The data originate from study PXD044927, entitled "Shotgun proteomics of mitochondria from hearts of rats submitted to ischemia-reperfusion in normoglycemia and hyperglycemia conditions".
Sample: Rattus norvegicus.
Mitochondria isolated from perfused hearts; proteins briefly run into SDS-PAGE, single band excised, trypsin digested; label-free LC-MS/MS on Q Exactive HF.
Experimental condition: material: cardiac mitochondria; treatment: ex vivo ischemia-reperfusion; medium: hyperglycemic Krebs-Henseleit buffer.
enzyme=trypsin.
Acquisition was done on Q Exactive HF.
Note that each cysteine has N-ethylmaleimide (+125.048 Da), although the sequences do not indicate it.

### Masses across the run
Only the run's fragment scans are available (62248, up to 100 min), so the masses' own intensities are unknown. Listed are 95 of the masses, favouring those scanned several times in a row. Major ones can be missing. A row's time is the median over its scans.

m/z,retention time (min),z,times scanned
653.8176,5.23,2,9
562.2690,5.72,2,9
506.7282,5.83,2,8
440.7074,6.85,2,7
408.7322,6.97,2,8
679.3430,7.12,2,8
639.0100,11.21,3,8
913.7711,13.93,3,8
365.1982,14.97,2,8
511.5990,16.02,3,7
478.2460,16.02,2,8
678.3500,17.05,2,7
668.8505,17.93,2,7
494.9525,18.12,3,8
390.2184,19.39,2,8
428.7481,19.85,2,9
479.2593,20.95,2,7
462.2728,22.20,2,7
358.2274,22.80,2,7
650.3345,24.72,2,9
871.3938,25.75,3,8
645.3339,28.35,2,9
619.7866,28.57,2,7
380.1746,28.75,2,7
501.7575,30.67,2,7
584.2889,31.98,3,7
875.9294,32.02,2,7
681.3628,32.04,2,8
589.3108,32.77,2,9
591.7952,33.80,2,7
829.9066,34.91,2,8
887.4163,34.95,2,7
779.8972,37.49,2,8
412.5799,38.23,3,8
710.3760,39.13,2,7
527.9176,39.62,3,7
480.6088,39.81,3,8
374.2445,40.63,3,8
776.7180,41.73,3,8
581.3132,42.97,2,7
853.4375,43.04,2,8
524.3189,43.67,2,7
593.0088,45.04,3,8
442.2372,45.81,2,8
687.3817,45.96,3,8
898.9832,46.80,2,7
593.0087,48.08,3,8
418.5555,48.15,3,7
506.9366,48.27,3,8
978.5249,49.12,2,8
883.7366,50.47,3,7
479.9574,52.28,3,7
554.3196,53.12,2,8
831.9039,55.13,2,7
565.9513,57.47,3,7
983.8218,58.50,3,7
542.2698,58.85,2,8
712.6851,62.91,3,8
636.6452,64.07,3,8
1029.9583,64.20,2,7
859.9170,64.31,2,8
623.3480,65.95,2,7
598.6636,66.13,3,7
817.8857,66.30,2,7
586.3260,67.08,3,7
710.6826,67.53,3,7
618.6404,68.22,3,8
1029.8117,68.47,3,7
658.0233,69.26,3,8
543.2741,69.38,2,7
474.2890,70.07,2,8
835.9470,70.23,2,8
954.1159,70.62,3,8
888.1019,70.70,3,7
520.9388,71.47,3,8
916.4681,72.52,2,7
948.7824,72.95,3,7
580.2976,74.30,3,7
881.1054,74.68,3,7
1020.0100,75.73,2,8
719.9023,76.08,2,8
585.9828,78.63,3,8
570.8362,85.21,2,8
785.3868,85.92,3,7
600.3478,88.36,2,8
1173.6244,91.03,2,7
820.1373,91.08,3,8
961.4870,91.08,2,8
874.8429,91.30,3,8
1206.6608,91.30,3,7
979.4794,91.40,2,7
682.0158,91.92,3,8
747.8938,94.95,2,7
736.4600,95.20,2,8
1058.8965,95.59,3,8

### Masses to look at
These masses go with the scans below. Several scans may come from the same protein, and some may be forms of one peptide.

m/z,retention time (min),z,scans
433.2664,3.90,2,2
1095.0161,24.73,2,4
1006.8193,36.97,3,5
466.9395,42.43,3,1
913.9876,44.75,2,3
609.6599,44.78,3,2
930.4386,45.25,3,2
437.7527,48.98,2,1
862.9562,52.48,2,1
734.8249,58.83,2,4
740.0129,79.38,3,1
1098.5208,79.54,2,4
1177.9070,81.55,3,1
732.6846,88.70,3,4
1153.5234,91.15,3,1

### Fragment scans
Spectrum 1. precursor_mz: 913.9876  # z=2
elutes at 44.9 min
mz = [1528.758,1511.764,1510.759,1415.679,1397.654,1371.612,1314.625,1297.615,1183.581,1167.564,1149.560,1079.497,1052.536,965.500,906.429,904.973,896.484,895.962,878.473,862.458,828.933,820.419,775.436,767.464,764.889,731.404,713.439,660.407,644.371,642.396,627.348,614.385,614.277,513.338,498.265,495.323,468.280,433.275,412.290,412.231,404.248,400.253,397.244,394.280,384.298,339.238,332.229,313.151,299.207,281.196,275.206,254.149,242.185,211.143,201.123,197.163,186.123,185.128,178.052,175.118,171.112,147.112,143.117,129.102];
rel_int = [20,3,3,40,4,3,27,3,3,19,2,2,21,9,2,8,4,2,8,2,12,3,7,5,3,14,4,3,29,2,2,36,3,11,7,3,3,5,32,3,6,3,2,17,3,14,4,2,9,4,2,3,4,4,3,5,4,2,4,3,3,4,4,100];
First choice: GLKLTFDSSFSPNTGKK
Reliability: 99%
Annotated peaks: 129.10 -> y1-H2O; 143.12 -> a2; 147.11 -> y1; 171.11 -> b2; 186.12 -> internal-GK; 242.19 -> internal-LK; 275.21 -> y2; 281.20 -> b3-H2O; 299.21 -> b3; 313.15 -> internal-PNT; 332.23 -> y3; 384.30 -> a4; 394.28 -> b4-H2O; 412.29 -> b4; 433.28 -> y4; 495.32 -> b5-H2O; 498.27 -> internal-PNTGK; 513.34 -> b5; 627.35 -> y6-NH3; 642.40 -> b6-H2O; 644.37 -> y6; 660.41 -> b6; 731.40 -> y7; 764.89 -> y14^2; 775.44 -> b7; 820.42 -> y15-NH3^2; 828.93 -> y15^2; 862.46 -> b8; 878.47 -> y8; 904.97 -> parent-H2O^2; 965.50 -> y9; 1052.54 -> y10; 1149.56 -> y11-H2O; 1167.56 -> y11; 1297.62 -> y12-NH3; 1314.63 -> y12; 1397.65 -> y13-H2O; 1415.68 -> y13; 1510.76 -> y14-H2O; 1511.76 -> y14-H2O M+1; 1528.76 -> y14

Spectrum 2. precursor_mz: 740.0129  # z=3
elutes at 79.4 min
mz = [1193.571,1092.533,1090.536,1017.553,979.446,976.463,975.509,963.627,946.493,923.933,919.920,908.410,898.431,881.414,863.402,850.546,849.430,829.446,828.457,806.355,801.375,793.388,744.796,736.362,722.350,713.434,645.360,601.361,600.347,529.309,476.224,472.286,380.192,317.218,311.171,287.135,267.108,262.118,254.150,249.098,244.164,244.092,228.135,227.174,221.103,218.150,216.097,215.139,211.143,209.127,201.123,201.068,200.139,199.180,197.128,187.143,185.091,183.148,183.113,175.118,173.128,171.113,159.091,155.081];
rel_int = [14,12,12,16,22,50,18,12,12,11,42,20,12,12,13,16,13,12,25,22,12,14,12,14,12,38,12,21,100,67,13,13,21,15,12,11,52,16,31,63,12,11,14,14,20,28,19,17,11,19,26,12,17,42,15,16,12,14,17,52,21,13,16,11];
First choice: EHINLGCDVDFDIAGPSIR and a sodium ion in place of a proton (+21.982 Da), position not fixed by the fragments
Reliability: 90%
Annotated peaks: 155.08 -> internal-GP; 171.11 -> internal-LG; 173.13 -> internal-SI-CO; 175.12 -> y1; 183.11 -> internal-SI-H2O; 185.09 -> internal-PS; 201.12 -> internal-SI; 228.14 -> y4-NH3^2; 249.10 -> b2-H2O; 267.11 -> b2; 380.19 -> b3; 472.29 -> y4; 476.22 -> b4-H2O; 529.31 -> y5; 600.35 -> y6; 713.43 -> y7; 744.80 -> b12-NH3^2; 806.36 -> y14^2; 828.46 -> y8; 919.92 -> y16^2; 976.46 -> y17^2

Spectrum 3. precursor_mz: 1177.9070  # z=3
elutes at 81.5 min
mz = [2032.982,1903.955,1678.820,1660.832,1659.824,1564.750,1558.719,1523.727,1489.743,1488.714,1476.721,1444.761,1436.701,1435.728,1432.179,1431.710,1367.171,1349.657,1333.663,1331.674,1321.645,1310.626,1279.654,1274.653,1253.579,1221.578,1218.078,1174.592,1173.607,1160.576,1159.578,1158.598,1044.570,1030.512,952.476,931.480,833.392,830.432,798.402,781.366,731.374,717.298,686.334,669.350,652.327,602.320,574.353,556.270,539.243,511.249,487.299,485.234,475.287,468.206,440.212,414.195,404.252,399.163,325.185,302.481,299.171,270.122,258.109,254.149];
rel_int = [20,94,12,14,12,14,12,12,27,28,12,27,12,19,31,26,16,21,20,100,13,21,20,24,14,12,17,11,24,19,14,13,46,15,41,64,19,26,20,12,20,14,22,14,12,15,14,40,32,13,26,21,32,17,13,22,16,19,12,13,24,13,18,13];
First choice: WTEYGLTFTEKWNTDNTLGTEITVEDQLAR
Reliability: 90%
Annotated peaks: 270.12 -> b2-H2O; 399.16 -> b3-H2O; 487.30 -> y4; 602.32 -> y5; 731.37 -> y6; 830.43 -> y7; 833.39 -> b7-H2O; 931.48 -> y8; 1044.57 -> y9; 1173.61 -> y10; 1274.65 -> y11; 1331.67 -> y12; 1444.76 -> y13; 1476.72 -> y26^2; 1659.82 -> y15; 1660.83 -> y15 M+1
Likely co-fragmented peptide: NLADAAIEINADSSLEPELENYKCEVVAGSLK/3 at m/z 1177.58, with 299.17 -> b3; 404.25 -> y4; 414.20 -> b4; 475.29 -> y5; 485.23 -> b5; 556.27 -> b6; 574.35 -> y6; 669.35 -> b7; 1435.73 -> y12; 2032.98 -> y17

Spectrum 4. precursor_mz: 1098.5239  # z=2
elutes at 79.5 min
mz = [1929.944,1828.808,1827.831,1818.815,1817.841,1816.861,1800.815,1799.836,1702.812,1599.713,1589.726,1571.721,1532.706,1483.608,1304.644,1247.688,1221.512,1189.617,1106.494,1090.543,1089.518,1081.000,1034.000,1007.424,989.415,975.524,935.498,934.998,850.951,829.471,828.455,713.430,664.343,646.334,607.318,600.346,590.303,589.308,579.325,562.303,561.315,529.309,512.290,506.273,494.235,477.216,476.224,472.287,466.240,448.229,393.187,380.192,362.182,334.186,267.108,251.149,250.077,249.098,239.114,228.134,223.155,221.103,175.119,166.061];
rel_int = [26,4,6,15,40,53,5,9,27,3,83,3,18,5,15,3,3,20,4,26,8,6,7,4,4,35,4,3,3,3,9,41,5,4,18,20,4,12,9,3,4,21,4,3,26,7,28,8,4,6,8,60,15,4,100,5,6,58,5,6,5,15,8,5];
Relative to scan 2, this peptide measures about 21.98 Da lighter. Recurring here: that scan's b2, b3, y1, y4, y5, y6, y7 and y8.
First choice: EHINLGCDVDFDIAGPSIR
Reliability: 99%
Annotated peaks: 175.12 -> y1; 223.16 -> internal-HI-CO; 228.13 -> internal-IN; 239.11 -> a2; 249.10 -> b2-H2O; 251.15 -> internal-HI; 267.11 -> b2; 362.18 -> b3-H2O; 380.19 -> b3; 466.24 -> a4; 472.29 -> y4; 476.22 -> b4-H2O; 494.24 -> b4; 529.31 -> y5; 579.33 -> a5; 589.31 -> b5-H2O; 600.35 -> y6; 607.32 -> b5; 646.33 -> b6-H2O; 664.34 -> b6; 713.43 -> y7; 828.46 -> y8; 975.52 -> y9; 989.42 -> b8-H2O; 1007.42 -> b8; 1034.00 -> y18^2; 1089.52 -> parent-H2O^2; 1090.54 -> y10; 1106.49 -> b9; 1189.62 -> y11; 1221.51 -> b10; 1304.64 -> y12; 1483.61 -> b12; 1532.71 -> y13; 1571.72 -> y14-H2O; 1589.73 -> y14; 1702.81 -> y15; 1799.84 -> y16-NH3; 1816.86 -> y16; 1929.94 -> y17

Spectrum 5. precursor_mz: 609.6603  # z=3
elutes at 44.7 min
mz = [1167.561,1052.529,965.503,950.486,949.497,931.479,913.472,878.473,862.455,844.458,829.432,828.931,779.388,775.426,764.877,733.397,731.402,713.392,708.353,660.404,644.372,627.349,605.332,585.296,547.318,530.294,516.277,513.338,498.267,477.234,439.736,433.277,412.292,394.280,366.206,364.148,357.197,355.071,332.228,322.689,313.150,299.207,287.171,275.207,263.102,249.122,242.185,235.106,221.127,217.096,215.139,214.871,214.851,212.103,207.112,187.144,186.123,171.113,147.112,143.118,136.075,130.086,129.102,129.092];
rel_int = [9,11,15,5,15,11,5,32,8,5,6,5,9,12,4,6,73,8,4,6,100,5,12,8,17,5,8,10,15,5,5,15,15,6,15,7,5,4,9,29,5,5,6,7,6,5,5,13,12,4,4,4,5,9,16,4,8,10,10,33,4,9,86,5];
The same neutral mass as scan 1, in a different charge state and at about the same time. Recurring here: that scan's y6, y7, y8, y9, y10, y11, y14^2 and y15^2.
First choice: GLKLTFDSSFSPNTGKK
Reliability: 99%
Annotated peaks: 129.10 -> y1-H2O; 130.09 -> y1-NH3; 143.12 -> a2; 147.11 -> y1; 171.11 -> b2; 186.12 -> internal-GK; 187.14 -> internal-LT-CO; 207.11 -> internal-SF-CO; 212.10 -> internal-PN; 215.14 -> internal-LT; 217.10 -> internal-SF-H2O; 221.13 -> internal-TF-CO; 235.11 -> internal-SF; 242.19 -> internal-LK; 249.12 -> internal-TF; 263.10 -> internal-FD; 275.21 -> y2; 287.17 -> internal-TGK; 299.21 -> b3; 313.15 -> internal-PNT; 322.69 -> y6^2; 332.23 -> y3; 357.20 -> y7-H2O^2; 364.15 -> internal-TFD; 366.21 -> y7^2; 394.28 -> b4-H2O; 412.29 -> b4; 433.28 -> y4; 439.74 -> y8^2; 477.23 -> internal-LTFD; 498.27 -> internal-PNTGK; 513.34 -> b5; 530.29 -> y5-NH3; 547.32 -> y5; 627.35 -> y6-NH3; 644.37 -> y6; 660.40 -> b6; 713.39 -> y7-H2O; 731.40 -> y7; 764.88 -> y14^2; 775.43 -> b7; 828.93 -> y15^2; 829.43 -> y15^2 M+1; 844.46 -> b8-H2O; 878.47 -> y8; 931.48 -> b9-H2O; 949.50 -> b9; 965.50 -> y9; 1052.53 -> y10; 1167.56 -> y11

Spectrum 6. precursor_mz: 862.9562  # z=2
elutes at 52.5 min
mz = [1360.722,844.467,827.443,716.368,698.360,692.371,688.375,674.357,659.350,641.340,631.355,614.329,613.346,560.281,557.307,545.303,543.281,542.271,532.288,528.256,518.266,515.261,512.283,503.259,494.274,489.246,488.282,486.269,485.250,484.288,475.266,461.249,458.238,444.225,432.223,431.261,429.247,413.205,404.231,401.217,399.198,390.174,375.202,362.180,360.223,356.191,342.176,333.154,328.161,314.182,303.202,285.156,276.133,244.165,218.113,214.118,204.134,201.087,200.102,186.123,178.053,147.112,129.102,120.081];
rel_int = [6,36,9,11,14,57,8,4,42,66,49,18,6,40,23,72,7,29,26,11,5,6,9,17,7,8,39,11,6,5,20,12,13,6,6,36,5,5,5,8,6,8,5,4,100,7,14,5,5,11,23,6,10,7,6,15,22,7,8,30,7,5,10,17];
First choice: NVNAGGHKLGLGLEFQA
Reliability: 90%
Annotated peaks: 120.08 -> immonium F; 186.12 -> a2; 200.10 -> y2-H2O; 201.09 -> y2-NH3; 214.12 -> b2; 218.11 -> y2; 328.16 -> b3; 399.20 -> b4; 1360.72 -> b14

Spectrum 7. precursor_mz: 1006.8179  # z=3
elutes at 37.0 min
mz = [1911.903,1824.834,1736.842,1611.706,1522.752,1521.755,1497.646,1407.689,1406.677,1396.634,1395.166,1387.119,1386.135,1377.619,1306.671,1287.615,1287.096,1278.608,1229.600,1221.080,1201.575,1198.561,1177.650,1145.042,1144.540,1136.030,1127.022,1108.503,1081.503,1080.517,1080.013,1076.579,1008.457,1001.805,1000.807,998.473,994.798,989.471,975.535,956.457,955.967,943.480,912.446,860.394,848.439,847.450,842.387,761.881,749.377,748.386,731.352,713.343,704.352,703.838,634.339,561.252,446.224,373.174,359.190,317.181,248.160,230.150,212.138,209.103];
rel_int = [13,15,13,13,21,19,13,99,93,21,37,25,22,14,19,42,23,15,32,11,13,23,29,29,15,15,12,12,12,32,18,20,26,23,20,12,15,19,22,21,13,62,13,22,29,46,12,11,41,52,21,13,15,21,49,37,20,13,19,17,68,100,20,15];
First choice: TKSEN(deam)GLEFTSSGSANTETTKVNGSLETK
Reliability: 98%
Annotated peaks: 212.14 -> b2-H2O; 230.15 -> b2; 248.16 -> y2; 317.18 -> b3; 359.19 -> y3-H2O; 446.22 -> b4; 561.25 -> b5; 634.34 -> y6; 704.35 -> y13^2; 713.34 -> b7-H2O; 731.35 -> b7; 748.39 -> y7; 842.39 -> b8-H2O; 847.45 -> y8; 860.39 -> b8; 912.45 -> y18^2; 955.97 -> y19^2; 975.54 -> y9; 989.47 -> b9-H2O; 1000.81 -> parent-H2O^3; 1076.58 -> y10; 1080.01 -> y21^2; 1080.52 -> a10; 1108.50 -> b10; 1127.02 -> b22-H2O^2; 1136.03 -> b22^2; 1144.54 -> y22^2; 1145.04 -> y22^2 M+1; 1177.65 -> y11; 1221.08 -> y24-NH3^2; 1229.60 -> y24^2; 1278.61 -> y25-NH3^2; 1287.10 -> y25^2; 1306.67 -> y12; 1377.62 -> b27-NH3^2; 1386.14 -> b27^2; 1395.17 -> y27^2; 1497.65 -> b15; 1521.76 -> y14; 1522.75 -> y14 M+1; 1611.71 -> b16; 1736.84 -> y17

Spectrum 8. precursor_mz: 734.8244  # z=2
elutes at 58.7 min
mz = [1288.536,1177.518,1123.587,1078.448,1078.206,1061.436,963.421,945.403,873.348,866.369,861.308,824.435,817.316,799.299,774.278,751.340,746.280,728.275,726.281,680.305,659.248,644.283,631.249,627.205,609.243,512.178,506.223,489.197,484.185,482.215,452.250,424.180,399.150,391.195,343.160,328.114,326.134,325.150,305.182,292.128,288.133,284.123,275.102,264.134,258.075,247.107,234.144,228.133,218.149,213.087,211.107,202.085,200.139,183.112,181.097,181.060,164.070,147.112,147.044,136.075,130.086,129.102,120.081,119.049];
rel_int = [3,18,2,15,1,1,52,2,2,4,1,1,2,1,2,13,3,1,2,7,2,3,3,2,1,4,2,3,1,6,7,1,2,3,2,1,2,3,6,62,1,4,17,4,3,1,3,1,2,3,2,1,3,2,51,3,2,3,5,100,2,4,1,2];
First choice: YQVDPDACFSAK
Reliability: 99%
Annotated peaks: 120.08 -> immonium F; 129.10 -> y1-H2O; 130.09 -> y1-NH3; 136.08 -> immonium Y; 147.11 -> y1; 200.14 -> y2-H2O; 213.09 -> internal-DP; 218.15 -> y2; 228.13 -> internal-QV; 264.13 -> a2; 275.10 -> b2-NH3; 284.12 -> internal-PDA; 292.13 -> b2; 305.18 -> y3; 328.11 -> internal-DPD; 343.16 -> internal-QVD; 391.20 -> b3; 399.15 -> internal-DPDA; 452.25 -> y4; 482.22 -> y8^2; 489.20 -> b4-NH3; 506.22 -> b4; 512.18 -> internal-PDAC; 644.28 -> y11-H2O^2; 659.25 -> internal-PDACF; 680.31 -> y5; 746.28 -> internal-PDACFS; 751.34 -> y6; 866.37 -> y7; 945.40 -> y8-H2O; 963.42 -> y8; 1078.45 -> y9; 1177.52 -> y10

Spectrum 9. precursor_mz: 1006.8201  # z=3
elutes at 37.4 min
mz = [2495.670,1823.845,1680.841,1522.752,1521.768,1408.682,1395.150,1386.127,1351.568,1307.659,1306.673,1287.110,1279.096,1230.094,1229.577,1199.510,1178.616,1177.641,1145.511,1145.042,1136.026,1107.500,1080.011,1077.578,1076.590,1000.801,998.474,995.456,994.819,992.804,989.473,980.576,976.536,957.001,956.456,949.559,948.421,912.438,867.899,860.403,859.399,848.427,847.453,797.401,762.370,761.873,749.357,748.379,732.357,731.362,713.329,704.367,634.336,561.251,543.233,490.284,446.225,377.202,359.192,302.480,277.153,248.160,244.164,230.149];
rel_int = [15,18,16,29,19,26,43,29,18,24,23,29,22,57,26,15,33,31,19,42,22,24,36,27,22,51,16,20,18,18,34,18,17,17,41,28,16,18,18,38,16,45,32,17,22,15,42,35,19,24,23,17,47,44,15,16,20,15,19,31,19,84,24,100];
First choice: TKSEN(deam)GLEFTSSGSANTETTKVNGSLETK
Reliability: 45%
Not ruled out: TKSENGLEFTSSGSAN(deam)TETTKVNGSLETK (35%); TKSENGLEFTSSGSANTETTKVN(deam)GSLETK (15%)
Annotated peaks, taking the likeliest candidate: 230.15 -> b2; 248.16 -> y2; 359.19 -> y3-H2O; 377.20 -> y3; 446.23 -> b4; 490.28 -> y4; 543.23 -> b5-H2O; 561.25 -> b5; 634.34 -> y6; 704.37 -> y13^2; 731.36 -> b7; 748.38 -> y7; 847.45 -> y8; 860.40 -> b8; 912.44 -> y18^2; 1000.80 -> parent-H2O^3; 1076.59 -> y10; 1080.01 -> y21^2; 1136.03 -> b22^2; 1177.64 -> y11; 1229.58 -> y24^2; 1287.11 -> y25^2; 1306.67 -> y12; 1386.13 -> b27^2; 1395.15 -> y27^2; 1521.77 -> y14

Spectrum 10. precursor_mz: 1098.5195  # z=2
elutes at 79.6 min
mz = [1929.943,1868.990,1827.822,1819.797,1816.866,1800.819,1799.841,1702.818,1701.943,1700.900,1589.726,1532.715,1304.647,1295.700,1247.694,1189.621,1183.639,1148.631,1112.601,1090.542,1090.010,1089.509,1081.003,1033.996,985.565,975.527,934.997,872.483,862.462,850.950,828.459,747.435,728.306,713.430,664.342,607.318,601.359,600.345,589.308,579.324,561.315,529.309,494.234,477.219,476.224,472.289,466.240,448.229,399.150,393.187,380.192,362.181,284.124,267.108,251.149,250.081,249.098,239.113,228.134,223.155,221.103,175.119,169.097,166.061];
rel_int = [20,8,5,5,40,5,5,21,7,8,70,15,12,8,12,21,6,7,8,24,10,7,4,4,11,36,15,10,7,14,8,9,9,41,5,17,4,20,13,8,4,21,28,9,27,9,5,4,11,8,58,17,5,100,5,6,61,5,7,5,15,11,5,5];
Same precursor as scan 4 and at about the same time. The peaks in common include that scan's y11, y12, y13, y14, y15, y16, y17 and y18^2.
First choice: EHINLGCDVDFDIAGPSIR
Reliability: 99%
Annotated peaks: 175.12 -> y1; 223.16 -> internal-HI-CO; 228.13 -> internal-IN; 239.11 -> a2; 249.10 -> b2-H2O; 251.15 -> internal-HI; 267.11 -> b2; 362.18 -> b3-H2O; 380.19 -> b3; 466.24 -> a4; 472.29 -> y4; 476.22 -> b4-H2O; 494.23 -> b4; 529.31 -> y5; 579.32 -> a5; 589.31 -> b5-H2O; 600.35 -> y6; 607.32 -> b5; 664.34 -> b6; 713.43 -> y7; 828.46 -> y8; 975.53 -> y9; 1034.00 -> y18^2; 1089.51 -> parent-H2O^2; 1090.01 -> parent-NH3^2; 1090.54 -> y10; 1189.62 -> y11; 1304.65 -> y12; 1532.72 -> y13; 1589.73 -> y14; 1702.82 -> y15; 1799.84 -> y16-NH3; 1816.87 -> y16; 1929.94 -> y17

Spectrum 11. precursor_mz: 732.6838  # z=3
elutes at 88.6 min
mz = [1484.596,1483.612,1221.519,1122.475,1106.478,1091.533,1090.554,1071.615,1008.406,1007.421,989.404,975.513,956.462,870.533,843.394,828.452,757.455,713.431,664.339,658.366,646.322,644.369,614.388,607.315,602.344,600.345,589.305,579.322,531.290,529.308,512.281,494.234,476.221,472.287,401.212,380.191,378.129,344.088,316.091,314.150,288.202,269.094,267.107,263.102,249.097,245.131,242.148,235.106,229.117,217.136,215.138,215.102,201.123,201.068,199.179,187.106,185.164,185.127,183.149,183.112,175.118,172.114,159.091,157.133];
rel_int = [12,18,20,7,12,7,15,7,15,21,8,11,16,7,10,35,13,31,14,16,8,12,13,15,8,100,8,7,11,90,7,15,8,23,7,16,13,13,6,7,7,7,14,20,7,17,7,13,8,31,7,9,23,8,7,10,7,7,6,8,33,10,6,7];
The same neutral mass as scan 4, in a different charge state, but 9 min later. The peaks in common include scan 4's y1, y4, y5, y6, y7, y8, y9 and y10.
First choice: EHINLGCDVDFDIAGPSIR
Reliability: 99%
Annotated peaks: 157.13 -> internal-IA-CO; 175.12 -> y1; 183.11 -> internal-SI-H2O; 185.13 -> internal-IA; 187.11 -> internal-DV-CO; 201.12 -> internal-SI; 215.10 -> internal-DV; 229.12 -> internal-DI; 235.11 -> internal-DF-CO; 242.15 -> internal-IAG; 249.10 -> b2-H2O; 263.10 -> internal-DF; 267.11 -> b2; 288.20 -> y2; 344.09 -> internal-CD; 378.13 -> internal-DFD; 380.19 -> b3; 472.29 -> y4; 476.22 -> b4-H2O; 494.23 -> b4; 512.28 -> y5-NH3; 529.31 -> y5; 579.32 -> a5; 589.31 -> b5-H2O; 600.35 -> y6; 607.32 -> b5; 646.32 -> b6-H2O; 664.34 -> b6; 713.43 -> y7; 828.45 -> y8; 843.39 -> y15-NH3^2; 956.46 -> y17-H2O^2; 975.51 -> y9; 989.40 -> b8-H2O; 1007.42 -> b8; 1090.55 -> y10; 1106.48 -> b9; 1221.52 -> b10; 1483.61 -> b12

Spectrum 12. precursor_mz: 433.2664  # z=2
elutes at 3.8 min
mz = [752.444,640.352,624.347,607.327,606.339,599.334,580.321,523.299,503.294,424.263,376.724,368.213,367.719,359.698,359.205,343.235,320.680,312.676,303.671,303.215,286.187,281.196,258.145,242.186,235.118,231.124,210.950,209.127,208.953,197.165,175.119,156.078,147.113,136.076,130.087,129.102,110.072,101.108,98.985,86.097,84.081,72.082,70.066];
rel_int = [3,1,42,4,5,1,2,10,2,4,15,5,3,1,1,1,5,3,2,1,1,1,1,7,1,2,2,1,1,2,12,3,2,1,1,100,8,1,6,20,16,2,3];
First choice: IKTGYKR
Reliability: 98%
Annotated peaks: 84.08 -> immonium K-NH3; 86.10 -> immonium L/I; 101.11 -> immonium K; 136.08 -> immonium Y; 175.12 -> y1; 242.19 -> b2; 286.19 -> y2-NH3; 303.22 -> y2; 303.67 -> y5-H2O^2; 312.68 -> y5^2; 343.24 -> b3; 367.72 -> y6-H2O^2; 368.21 -> y6-NH3^2; 376.72 -> y6^2; 424.26 -> parent-H2O^2; 523.30 -> y4; 606.34 -> y5-H2O; 607.33 -> y5-NH3; 624.35 -> y5; 752.44 -> y6

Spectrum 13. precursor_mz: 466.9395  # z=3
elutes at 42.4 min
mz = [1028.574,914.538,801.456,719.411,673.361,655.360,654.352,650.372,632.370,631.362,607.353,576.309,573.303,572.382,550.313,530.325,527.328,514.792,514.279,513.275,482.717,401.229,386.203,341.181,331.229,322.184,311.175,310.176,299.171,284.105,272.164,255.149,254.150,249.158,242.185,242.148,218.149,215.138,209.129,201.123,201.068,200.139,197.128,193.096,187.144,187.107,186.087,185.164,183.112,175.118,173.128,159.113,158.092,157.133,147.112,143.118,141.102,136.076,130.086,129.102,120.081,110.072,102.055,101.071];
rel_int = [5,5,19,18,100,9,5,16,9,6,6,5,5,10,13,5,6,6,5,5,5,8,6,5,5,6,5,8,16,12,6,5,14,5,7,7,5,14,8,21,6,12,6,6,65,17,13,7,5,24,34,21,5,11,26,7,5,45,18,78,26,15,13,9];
First choice: VSLANLKPSLNSR
Reliability: 99%
Annotated peaks: 158.09 -> y1-NH3; 159.11 -> a2; 175.12 -> y1; 187.11 -> b2; 299.17 -> internal-LAN; 386.20 -> internal-SLAN; 401.23 -> y7^2; 514.79 -> y9^2; 550.31 -> y10^2; 576.31 -> y5; 650.37 -> y12^2; 673.36 -> y6; 801.46 -> y7; 914.54 -> y8; 1028.57 -> y9

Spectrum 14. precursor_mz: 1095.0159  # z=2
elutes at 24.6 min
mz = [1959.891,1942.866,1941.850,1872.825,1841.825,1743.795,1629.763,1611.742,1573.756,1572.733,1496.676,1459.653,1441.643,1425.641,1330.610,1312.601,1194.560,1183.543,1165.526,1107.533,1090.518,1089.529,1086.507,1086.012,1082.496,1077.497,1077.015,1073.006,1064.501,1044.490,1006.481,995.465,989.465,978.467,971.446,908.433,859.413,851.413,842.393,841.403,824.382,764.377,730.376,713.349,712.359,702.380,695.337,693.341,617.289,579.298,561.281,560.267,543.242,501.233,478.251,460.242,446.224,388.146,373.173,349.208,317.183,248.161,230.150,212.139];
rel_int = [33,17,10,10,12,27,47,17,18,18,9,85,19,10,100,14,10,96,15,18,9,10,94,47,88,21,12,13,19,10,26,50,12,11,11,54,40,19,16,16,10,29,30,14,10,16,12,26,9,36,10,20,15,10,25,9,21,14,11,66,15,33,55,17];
Relative to scan 7, this peptide measures about 829.41 Da lighter. The peaks in common include scan 7's b2, b3, b4 and y2. Shifted by that mass, divided by the ion's charge: that scan's b27^2 to 971.45 (b19^2 here).
First choice: TKSENGLEFTSSGSANTETTK
Reliability: 99%
Annotated peaks: 212.14 -> b2-H2O; 230.15 -> b2; 248.16 -> y2; 317.18 -> b3; 349.21 -> y3; 388.15 -> internal-SENG; 446.22 -> b4; 460.24 -> y4-H2O; 478.25 -> y4; 543.24 -> b5-NH3; 560.27 -> b5; 561.28 -> y5-H2O; 579.30 -> y5; 617.29 -> b6; 693.34 -> y6; 702.38 -> a7; 712.36 -> b7-H2O; 713.35 -> b7-NH3; 730.38 -> b7; 764.38 -> y7; 841.40 -> b8-H2O; 842.39 -> b8-NH3; 851.41 -> y8; 859.41 -> b8; 908.43 -> y9; 971.45 -> b19^2; 989.47 -> b9-NH3; 995.47 -> y10; 1006.48 -> b9; 1044.49 -> y20^2; 1082.50 -> y11; 1086.01 -> parent-H2O^2; 1086.51 -> parent-NH3^2; 1089.53 -> b10-H2O; 1107.53 -> b10; 1165.53 -> y12-H2O; 1183.54 -> y12; 1194.56 -> b11; 1312.60 -> y13-H2O; 1330.61 -> y13; 1425.64 -> b14; 1441.64 -> y14-H2O; 1459.65 -> y14; 1496.68 -> b15; 1572.73 -> y15; 1611.74 -> y16-H2O; 1629.76 -> y16; 1743.80 -> y17; 1872.83 -> y18; 1941.85 -> b19; 1942.87 -> y19-NH3; 1959.89 -> y19

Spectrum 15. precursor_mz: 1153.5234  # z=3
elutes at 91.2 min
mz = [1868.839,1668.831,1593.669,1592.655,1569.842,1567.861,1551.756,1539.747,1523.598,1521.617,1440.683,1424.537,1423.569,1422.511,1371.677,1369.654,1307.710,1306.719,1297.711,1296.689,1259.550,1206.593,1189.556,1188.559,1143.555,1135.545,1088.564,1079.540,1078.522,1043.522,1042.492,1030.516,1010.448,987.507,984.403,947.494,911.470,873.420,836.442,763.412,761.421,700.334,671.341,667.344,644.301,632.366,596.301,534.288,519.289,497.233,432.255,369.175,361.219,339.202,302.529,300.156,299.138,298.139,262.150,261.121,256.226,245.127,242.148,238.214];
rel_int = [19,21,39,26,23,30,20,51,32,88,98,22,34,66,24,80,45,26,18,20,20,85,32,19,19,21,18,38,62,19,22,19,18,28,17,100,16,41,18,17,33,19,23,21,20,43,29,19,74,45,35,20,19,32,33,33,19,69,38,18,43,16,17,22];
First choice: no reliable match

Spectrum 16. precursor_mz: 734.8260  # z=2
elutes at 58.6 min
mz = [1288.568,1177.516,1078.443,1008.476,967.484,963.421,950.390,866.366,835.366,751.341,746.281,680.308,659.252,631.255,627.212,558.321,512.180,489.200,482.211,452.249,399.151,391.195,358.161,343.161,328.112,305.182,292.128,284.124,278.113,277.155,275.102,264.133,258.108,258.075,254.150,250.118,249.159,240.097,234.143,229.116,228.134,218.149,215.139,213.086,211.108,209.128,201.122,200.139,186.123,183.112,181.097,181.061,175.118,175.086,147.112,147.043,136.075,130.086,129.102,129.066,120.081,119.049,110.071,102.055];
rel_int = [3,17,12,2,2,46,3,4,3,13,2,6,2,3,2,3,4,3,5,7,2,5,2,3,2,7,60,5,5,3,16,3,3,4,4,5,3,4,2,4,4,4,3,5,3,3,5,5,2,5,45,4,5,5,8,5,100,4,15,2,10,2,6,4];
Same precursor as scan 8 and at about the same time. Recurring here: scan 8's y4, y5, y6, y7, y8, y8^2, y9 and y10.
First choice: YQVDPDACFSAK
Reliability: 99%
Annotated peaks: 120.08 -> immonium F; 129.10 -> y1-H2O; 130.09 -> y1-NH3; 136.08 -> immonium Y; 147.11 -> y1; 200.14 -> y2-H2O; 201.12 -> y2-NH3; 213.09 -> internal-DP; 218.15 -> y2; 228.13 -> internal-QV; 264.13 -> a2; 275.10 -> b2-NH3; 284.12 -> internal-PDA; 292.13 -> b2; 305.18 -> y3; 328.11 -> internal-DPD; 343.16 -> internal-QVD; 391.20 -> b3; 399.15 -> internal-DPDA; 452.25 -> y4; 482.21 -> y8^2; 489.20 -> b4-NH3; 512.18 -> internal-PDAC; 659.25 -> internal-PDACF; 680.31 -> y5; 746.28 -> internal-PDACFS; 751.34 -> y6; 866.37 -> y7; 963.42 -> y8; 1078.44 -> y9; 1177.52 -> y10

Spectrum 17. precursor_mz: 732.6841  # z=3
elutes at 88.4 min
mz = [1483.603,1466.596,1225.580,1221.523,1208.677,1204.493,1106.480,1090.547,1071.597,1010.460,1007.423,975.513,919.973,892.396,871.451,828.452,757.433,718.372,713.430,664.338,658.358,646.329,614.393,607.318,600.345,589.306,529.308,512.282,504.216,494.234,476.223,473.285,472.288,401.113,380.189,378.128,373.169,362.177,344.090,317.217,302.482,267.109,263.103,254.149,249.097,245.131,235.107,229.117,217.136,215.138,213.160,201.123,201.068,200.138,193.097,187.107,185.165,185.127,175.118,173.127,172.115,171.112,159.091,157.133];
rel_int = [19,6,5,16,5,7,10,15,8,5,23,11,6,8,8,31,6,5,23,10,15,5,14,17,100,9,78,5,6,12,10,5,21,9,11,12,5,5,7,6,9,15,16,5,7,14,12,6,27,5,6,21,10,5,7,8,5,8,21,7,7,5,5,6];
Same precursor as scan 11 and at about the same time. Shared peaks include that scan's y1, y4, y5, y6, y7, y8, y9 and y10.
First choice: EHINLGCDVDFDIAGPSIR
Reliability: 99%
Annotated peaks: 157.13 -> internal-IA-CO; 171.11 -> internal-LG; 173.13 -> internal-SI-CO; 175.12 -> y1; 185.13 -> internal-IA; 201.12 -> internal-SI; 229.12 -> internal-DI; 235.11 -> internal-DF-CO; 249.10 -> b2-H2O; 263.10 -> internal-DF; 267.11 -> b2; 344.09 -> internal-CD; 362.18 -> b3-H2O; 378.13 -> internal-DFD; 380.19 -> b3; 401.11 -> internal-GCD; 472.29 -> y4; 476.22 -> b4-H2O; 494.23 -> b4; 504.22 -> b8^2; 512.28 -> y5-NH3; 529.31 -> y5; 589.31 -> b5-H2O; 600.35 -> y6; 607.32 -> b5; 646.33 -> b6-H2O; 664.34 -> b6; 713.43 -> y7; 828.45 -> y8; 892.40 -> b7; 975.51 -> y9; 1007.42 -> b8; 1090.55 -> y10; 1106.48 -> b9; 1204.49 -> b10-NH3; 1221.52 -> b10; 1466.60 -> b12-NH3; 1483.60 -> b12

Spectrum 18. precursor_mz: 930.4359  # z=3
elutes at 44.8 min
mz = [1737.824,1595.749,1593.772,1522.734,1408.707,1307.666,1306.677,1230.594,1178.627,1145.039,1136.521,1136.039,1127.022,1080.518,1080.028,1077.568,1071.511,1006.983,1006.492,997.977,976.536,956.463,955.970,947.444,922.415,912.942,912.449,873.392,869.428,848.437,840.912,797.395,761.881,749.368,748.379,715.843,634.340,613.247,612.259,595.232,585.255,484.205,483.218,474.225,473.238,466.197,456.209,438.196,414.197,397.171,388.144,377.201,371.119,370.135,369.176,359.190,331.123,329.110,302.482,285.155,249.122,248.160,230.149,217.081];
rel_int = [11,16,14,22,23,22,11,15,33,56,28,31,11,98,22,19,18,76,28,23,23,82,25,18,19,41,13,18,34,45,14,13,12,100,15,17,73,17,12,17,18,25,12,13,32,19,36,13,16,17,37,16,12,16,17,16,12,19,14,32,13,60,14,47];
Against scan 7, this peptide measures about 229.15 Da lighter. Recurring here: scan 7's y2 and y6. Shifted by that mass: that scan's b4 to 217.08 (b2 here).
First choice: SENGLEFTSSGSANTETTKVN(deam)GSLETK
Reliability: 98%
Annotated peaks: 217.08 -> b2; 230.15 -> y2-H2O; 248.16 -> y2; 249.12 -> internal-FT; 285.16 -> internal-NGL; 331.12 -> b3; 359.19 -> y3-H2O; 370.14 -> b4-H2O; 371.12 -> b4-NH3; 377.20 -> y3; 388.14 -> b4; 414.20 -> internal-ENGL; 483.22 -> b5-H2O; 484.21 -> b5-NH3; 612.26 -> b6-H2O; 613.25 -> b6-NH3; 634.34 -> y6; 749.37 -> y7; 761.88 -> y14^2; 797.40 -> y15^2; 840.91 -> y16^2; 848.44 -> y8; 869.43 -> y17^2; 912.94 -> y18^2; 947.44 -> y19-H2O^2; 956.46 -> y19^2; 976.54 -> y9; 997.98 -> y20-H2O^2; 1006.98 -> y20^2; 1071.51 -> y21-H2O^2; 1077.57 -> y10; 1080.52 -> y21^2; 1136.04 -> y22-H2O^2; 1136.52 -> y22-NH3^2; 1145.04 -> y22^2; 1178.63 -> y11; 1307.67 -> y12; 1408.71 -> y13; 1522.73 -> y14; 1593.77 -> y15; 1737.82 -> y17

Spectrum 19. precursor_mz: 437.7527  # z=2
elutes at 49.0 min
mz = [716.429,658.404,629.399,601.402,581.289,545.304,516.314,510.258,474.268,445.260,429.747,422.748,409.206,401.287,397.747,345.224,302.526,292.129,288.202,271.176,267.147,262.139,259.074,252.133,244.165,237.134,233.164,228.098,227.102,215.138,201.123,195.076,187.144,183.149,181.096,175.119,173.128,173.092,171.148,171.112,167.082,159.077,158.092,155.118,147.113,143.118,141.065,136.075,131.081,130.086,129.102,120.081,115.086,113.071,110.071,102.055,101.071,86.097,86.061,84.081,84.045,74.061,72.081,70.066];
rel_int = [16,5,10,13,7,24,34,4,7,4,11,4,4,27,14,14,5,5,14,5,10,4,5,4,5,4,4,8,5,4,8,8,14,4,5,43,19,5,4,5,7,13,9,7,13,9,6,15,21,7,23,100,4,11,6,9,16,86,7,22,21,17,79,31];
First choice: GTSLDLLR
Reliability: 99%
Annotated peaks: 74.06 -> immonium T; 86.10 -> immonium L/I; 131.08 -> a2; 141.07 -> b2-H2O; 158.09 -> y1-NH3; 159.08 -> b2; 175.12 -> y1; 228.10 -> b3-H2O; 271.18 -> y2-NH3; 288.20 -> y2; 401.29 -> y3; 516.31 -> y4; 629.40 -> y5; 716.43 -> y6

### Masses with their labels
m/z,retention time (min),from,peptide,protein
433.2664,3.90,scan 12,IKTGYKR,Vdac1
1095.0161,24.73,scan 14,TKSENGLEFTSSGSANTETTK,Vdac1
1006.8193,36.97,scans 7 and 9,TKSEN(deam)GLEFTSSGSANTETTKVNGSLETK,Vdac1
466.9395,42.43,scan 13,VSLANLKPSLNSR,Mrpl15
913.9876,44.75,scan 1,GLKLTFDSSFSPNTGKK,Vdac1
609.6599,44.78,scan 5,GLKLTFDSSFSPNTGKK,Vdac1
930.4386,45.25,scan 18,SENGLEFTSSGSANTETTKVN(deam)GSLETK,Vdac1
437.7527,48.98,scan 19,GTSLDLLR,Mrpl15
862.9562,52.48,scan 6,NVNAGGHKLGLGLEFQA,Vdac1
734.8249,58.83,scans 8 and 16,YQVDPDACFSAK,Vdac1
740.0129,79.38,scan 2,EHINLGCDVDFDIAGPSIR with a sodium ion in place of a proton (+21.982 Da); the site is not settled,Vdac1
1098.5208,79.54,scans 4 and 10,EHINLGCDVDFDIAGPSIR,Vdac1
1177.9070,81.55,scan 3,WTEYGLTFTEKWNTDNTLGTEITVEDQLAR,Vdac1
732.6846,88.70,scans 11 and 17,EHINLGCDVDFDIAGPSIR,Vdac1
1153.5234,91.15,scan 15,unknown,-

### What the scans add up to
- Scans 1, 2, 3, 4, 5, 6, 7, 8, 9, 10, 11, 12, 14, 16, 17 and 18: 9 peptides of Non-selective voltage-gated ion channel VDAC1 (Vdac1, Q9Z2L0). These scans cover residues 33-61, 64-110, 114-139, 225-236 and 267-283 of its 283 residues.
- Scans 13 and 19: 2 peptides of Large ribosomal subunit protein uL15m (Mrpl15, A6JFJ5). These scans cover residues 9-16 and 21-33 of its 295 residues.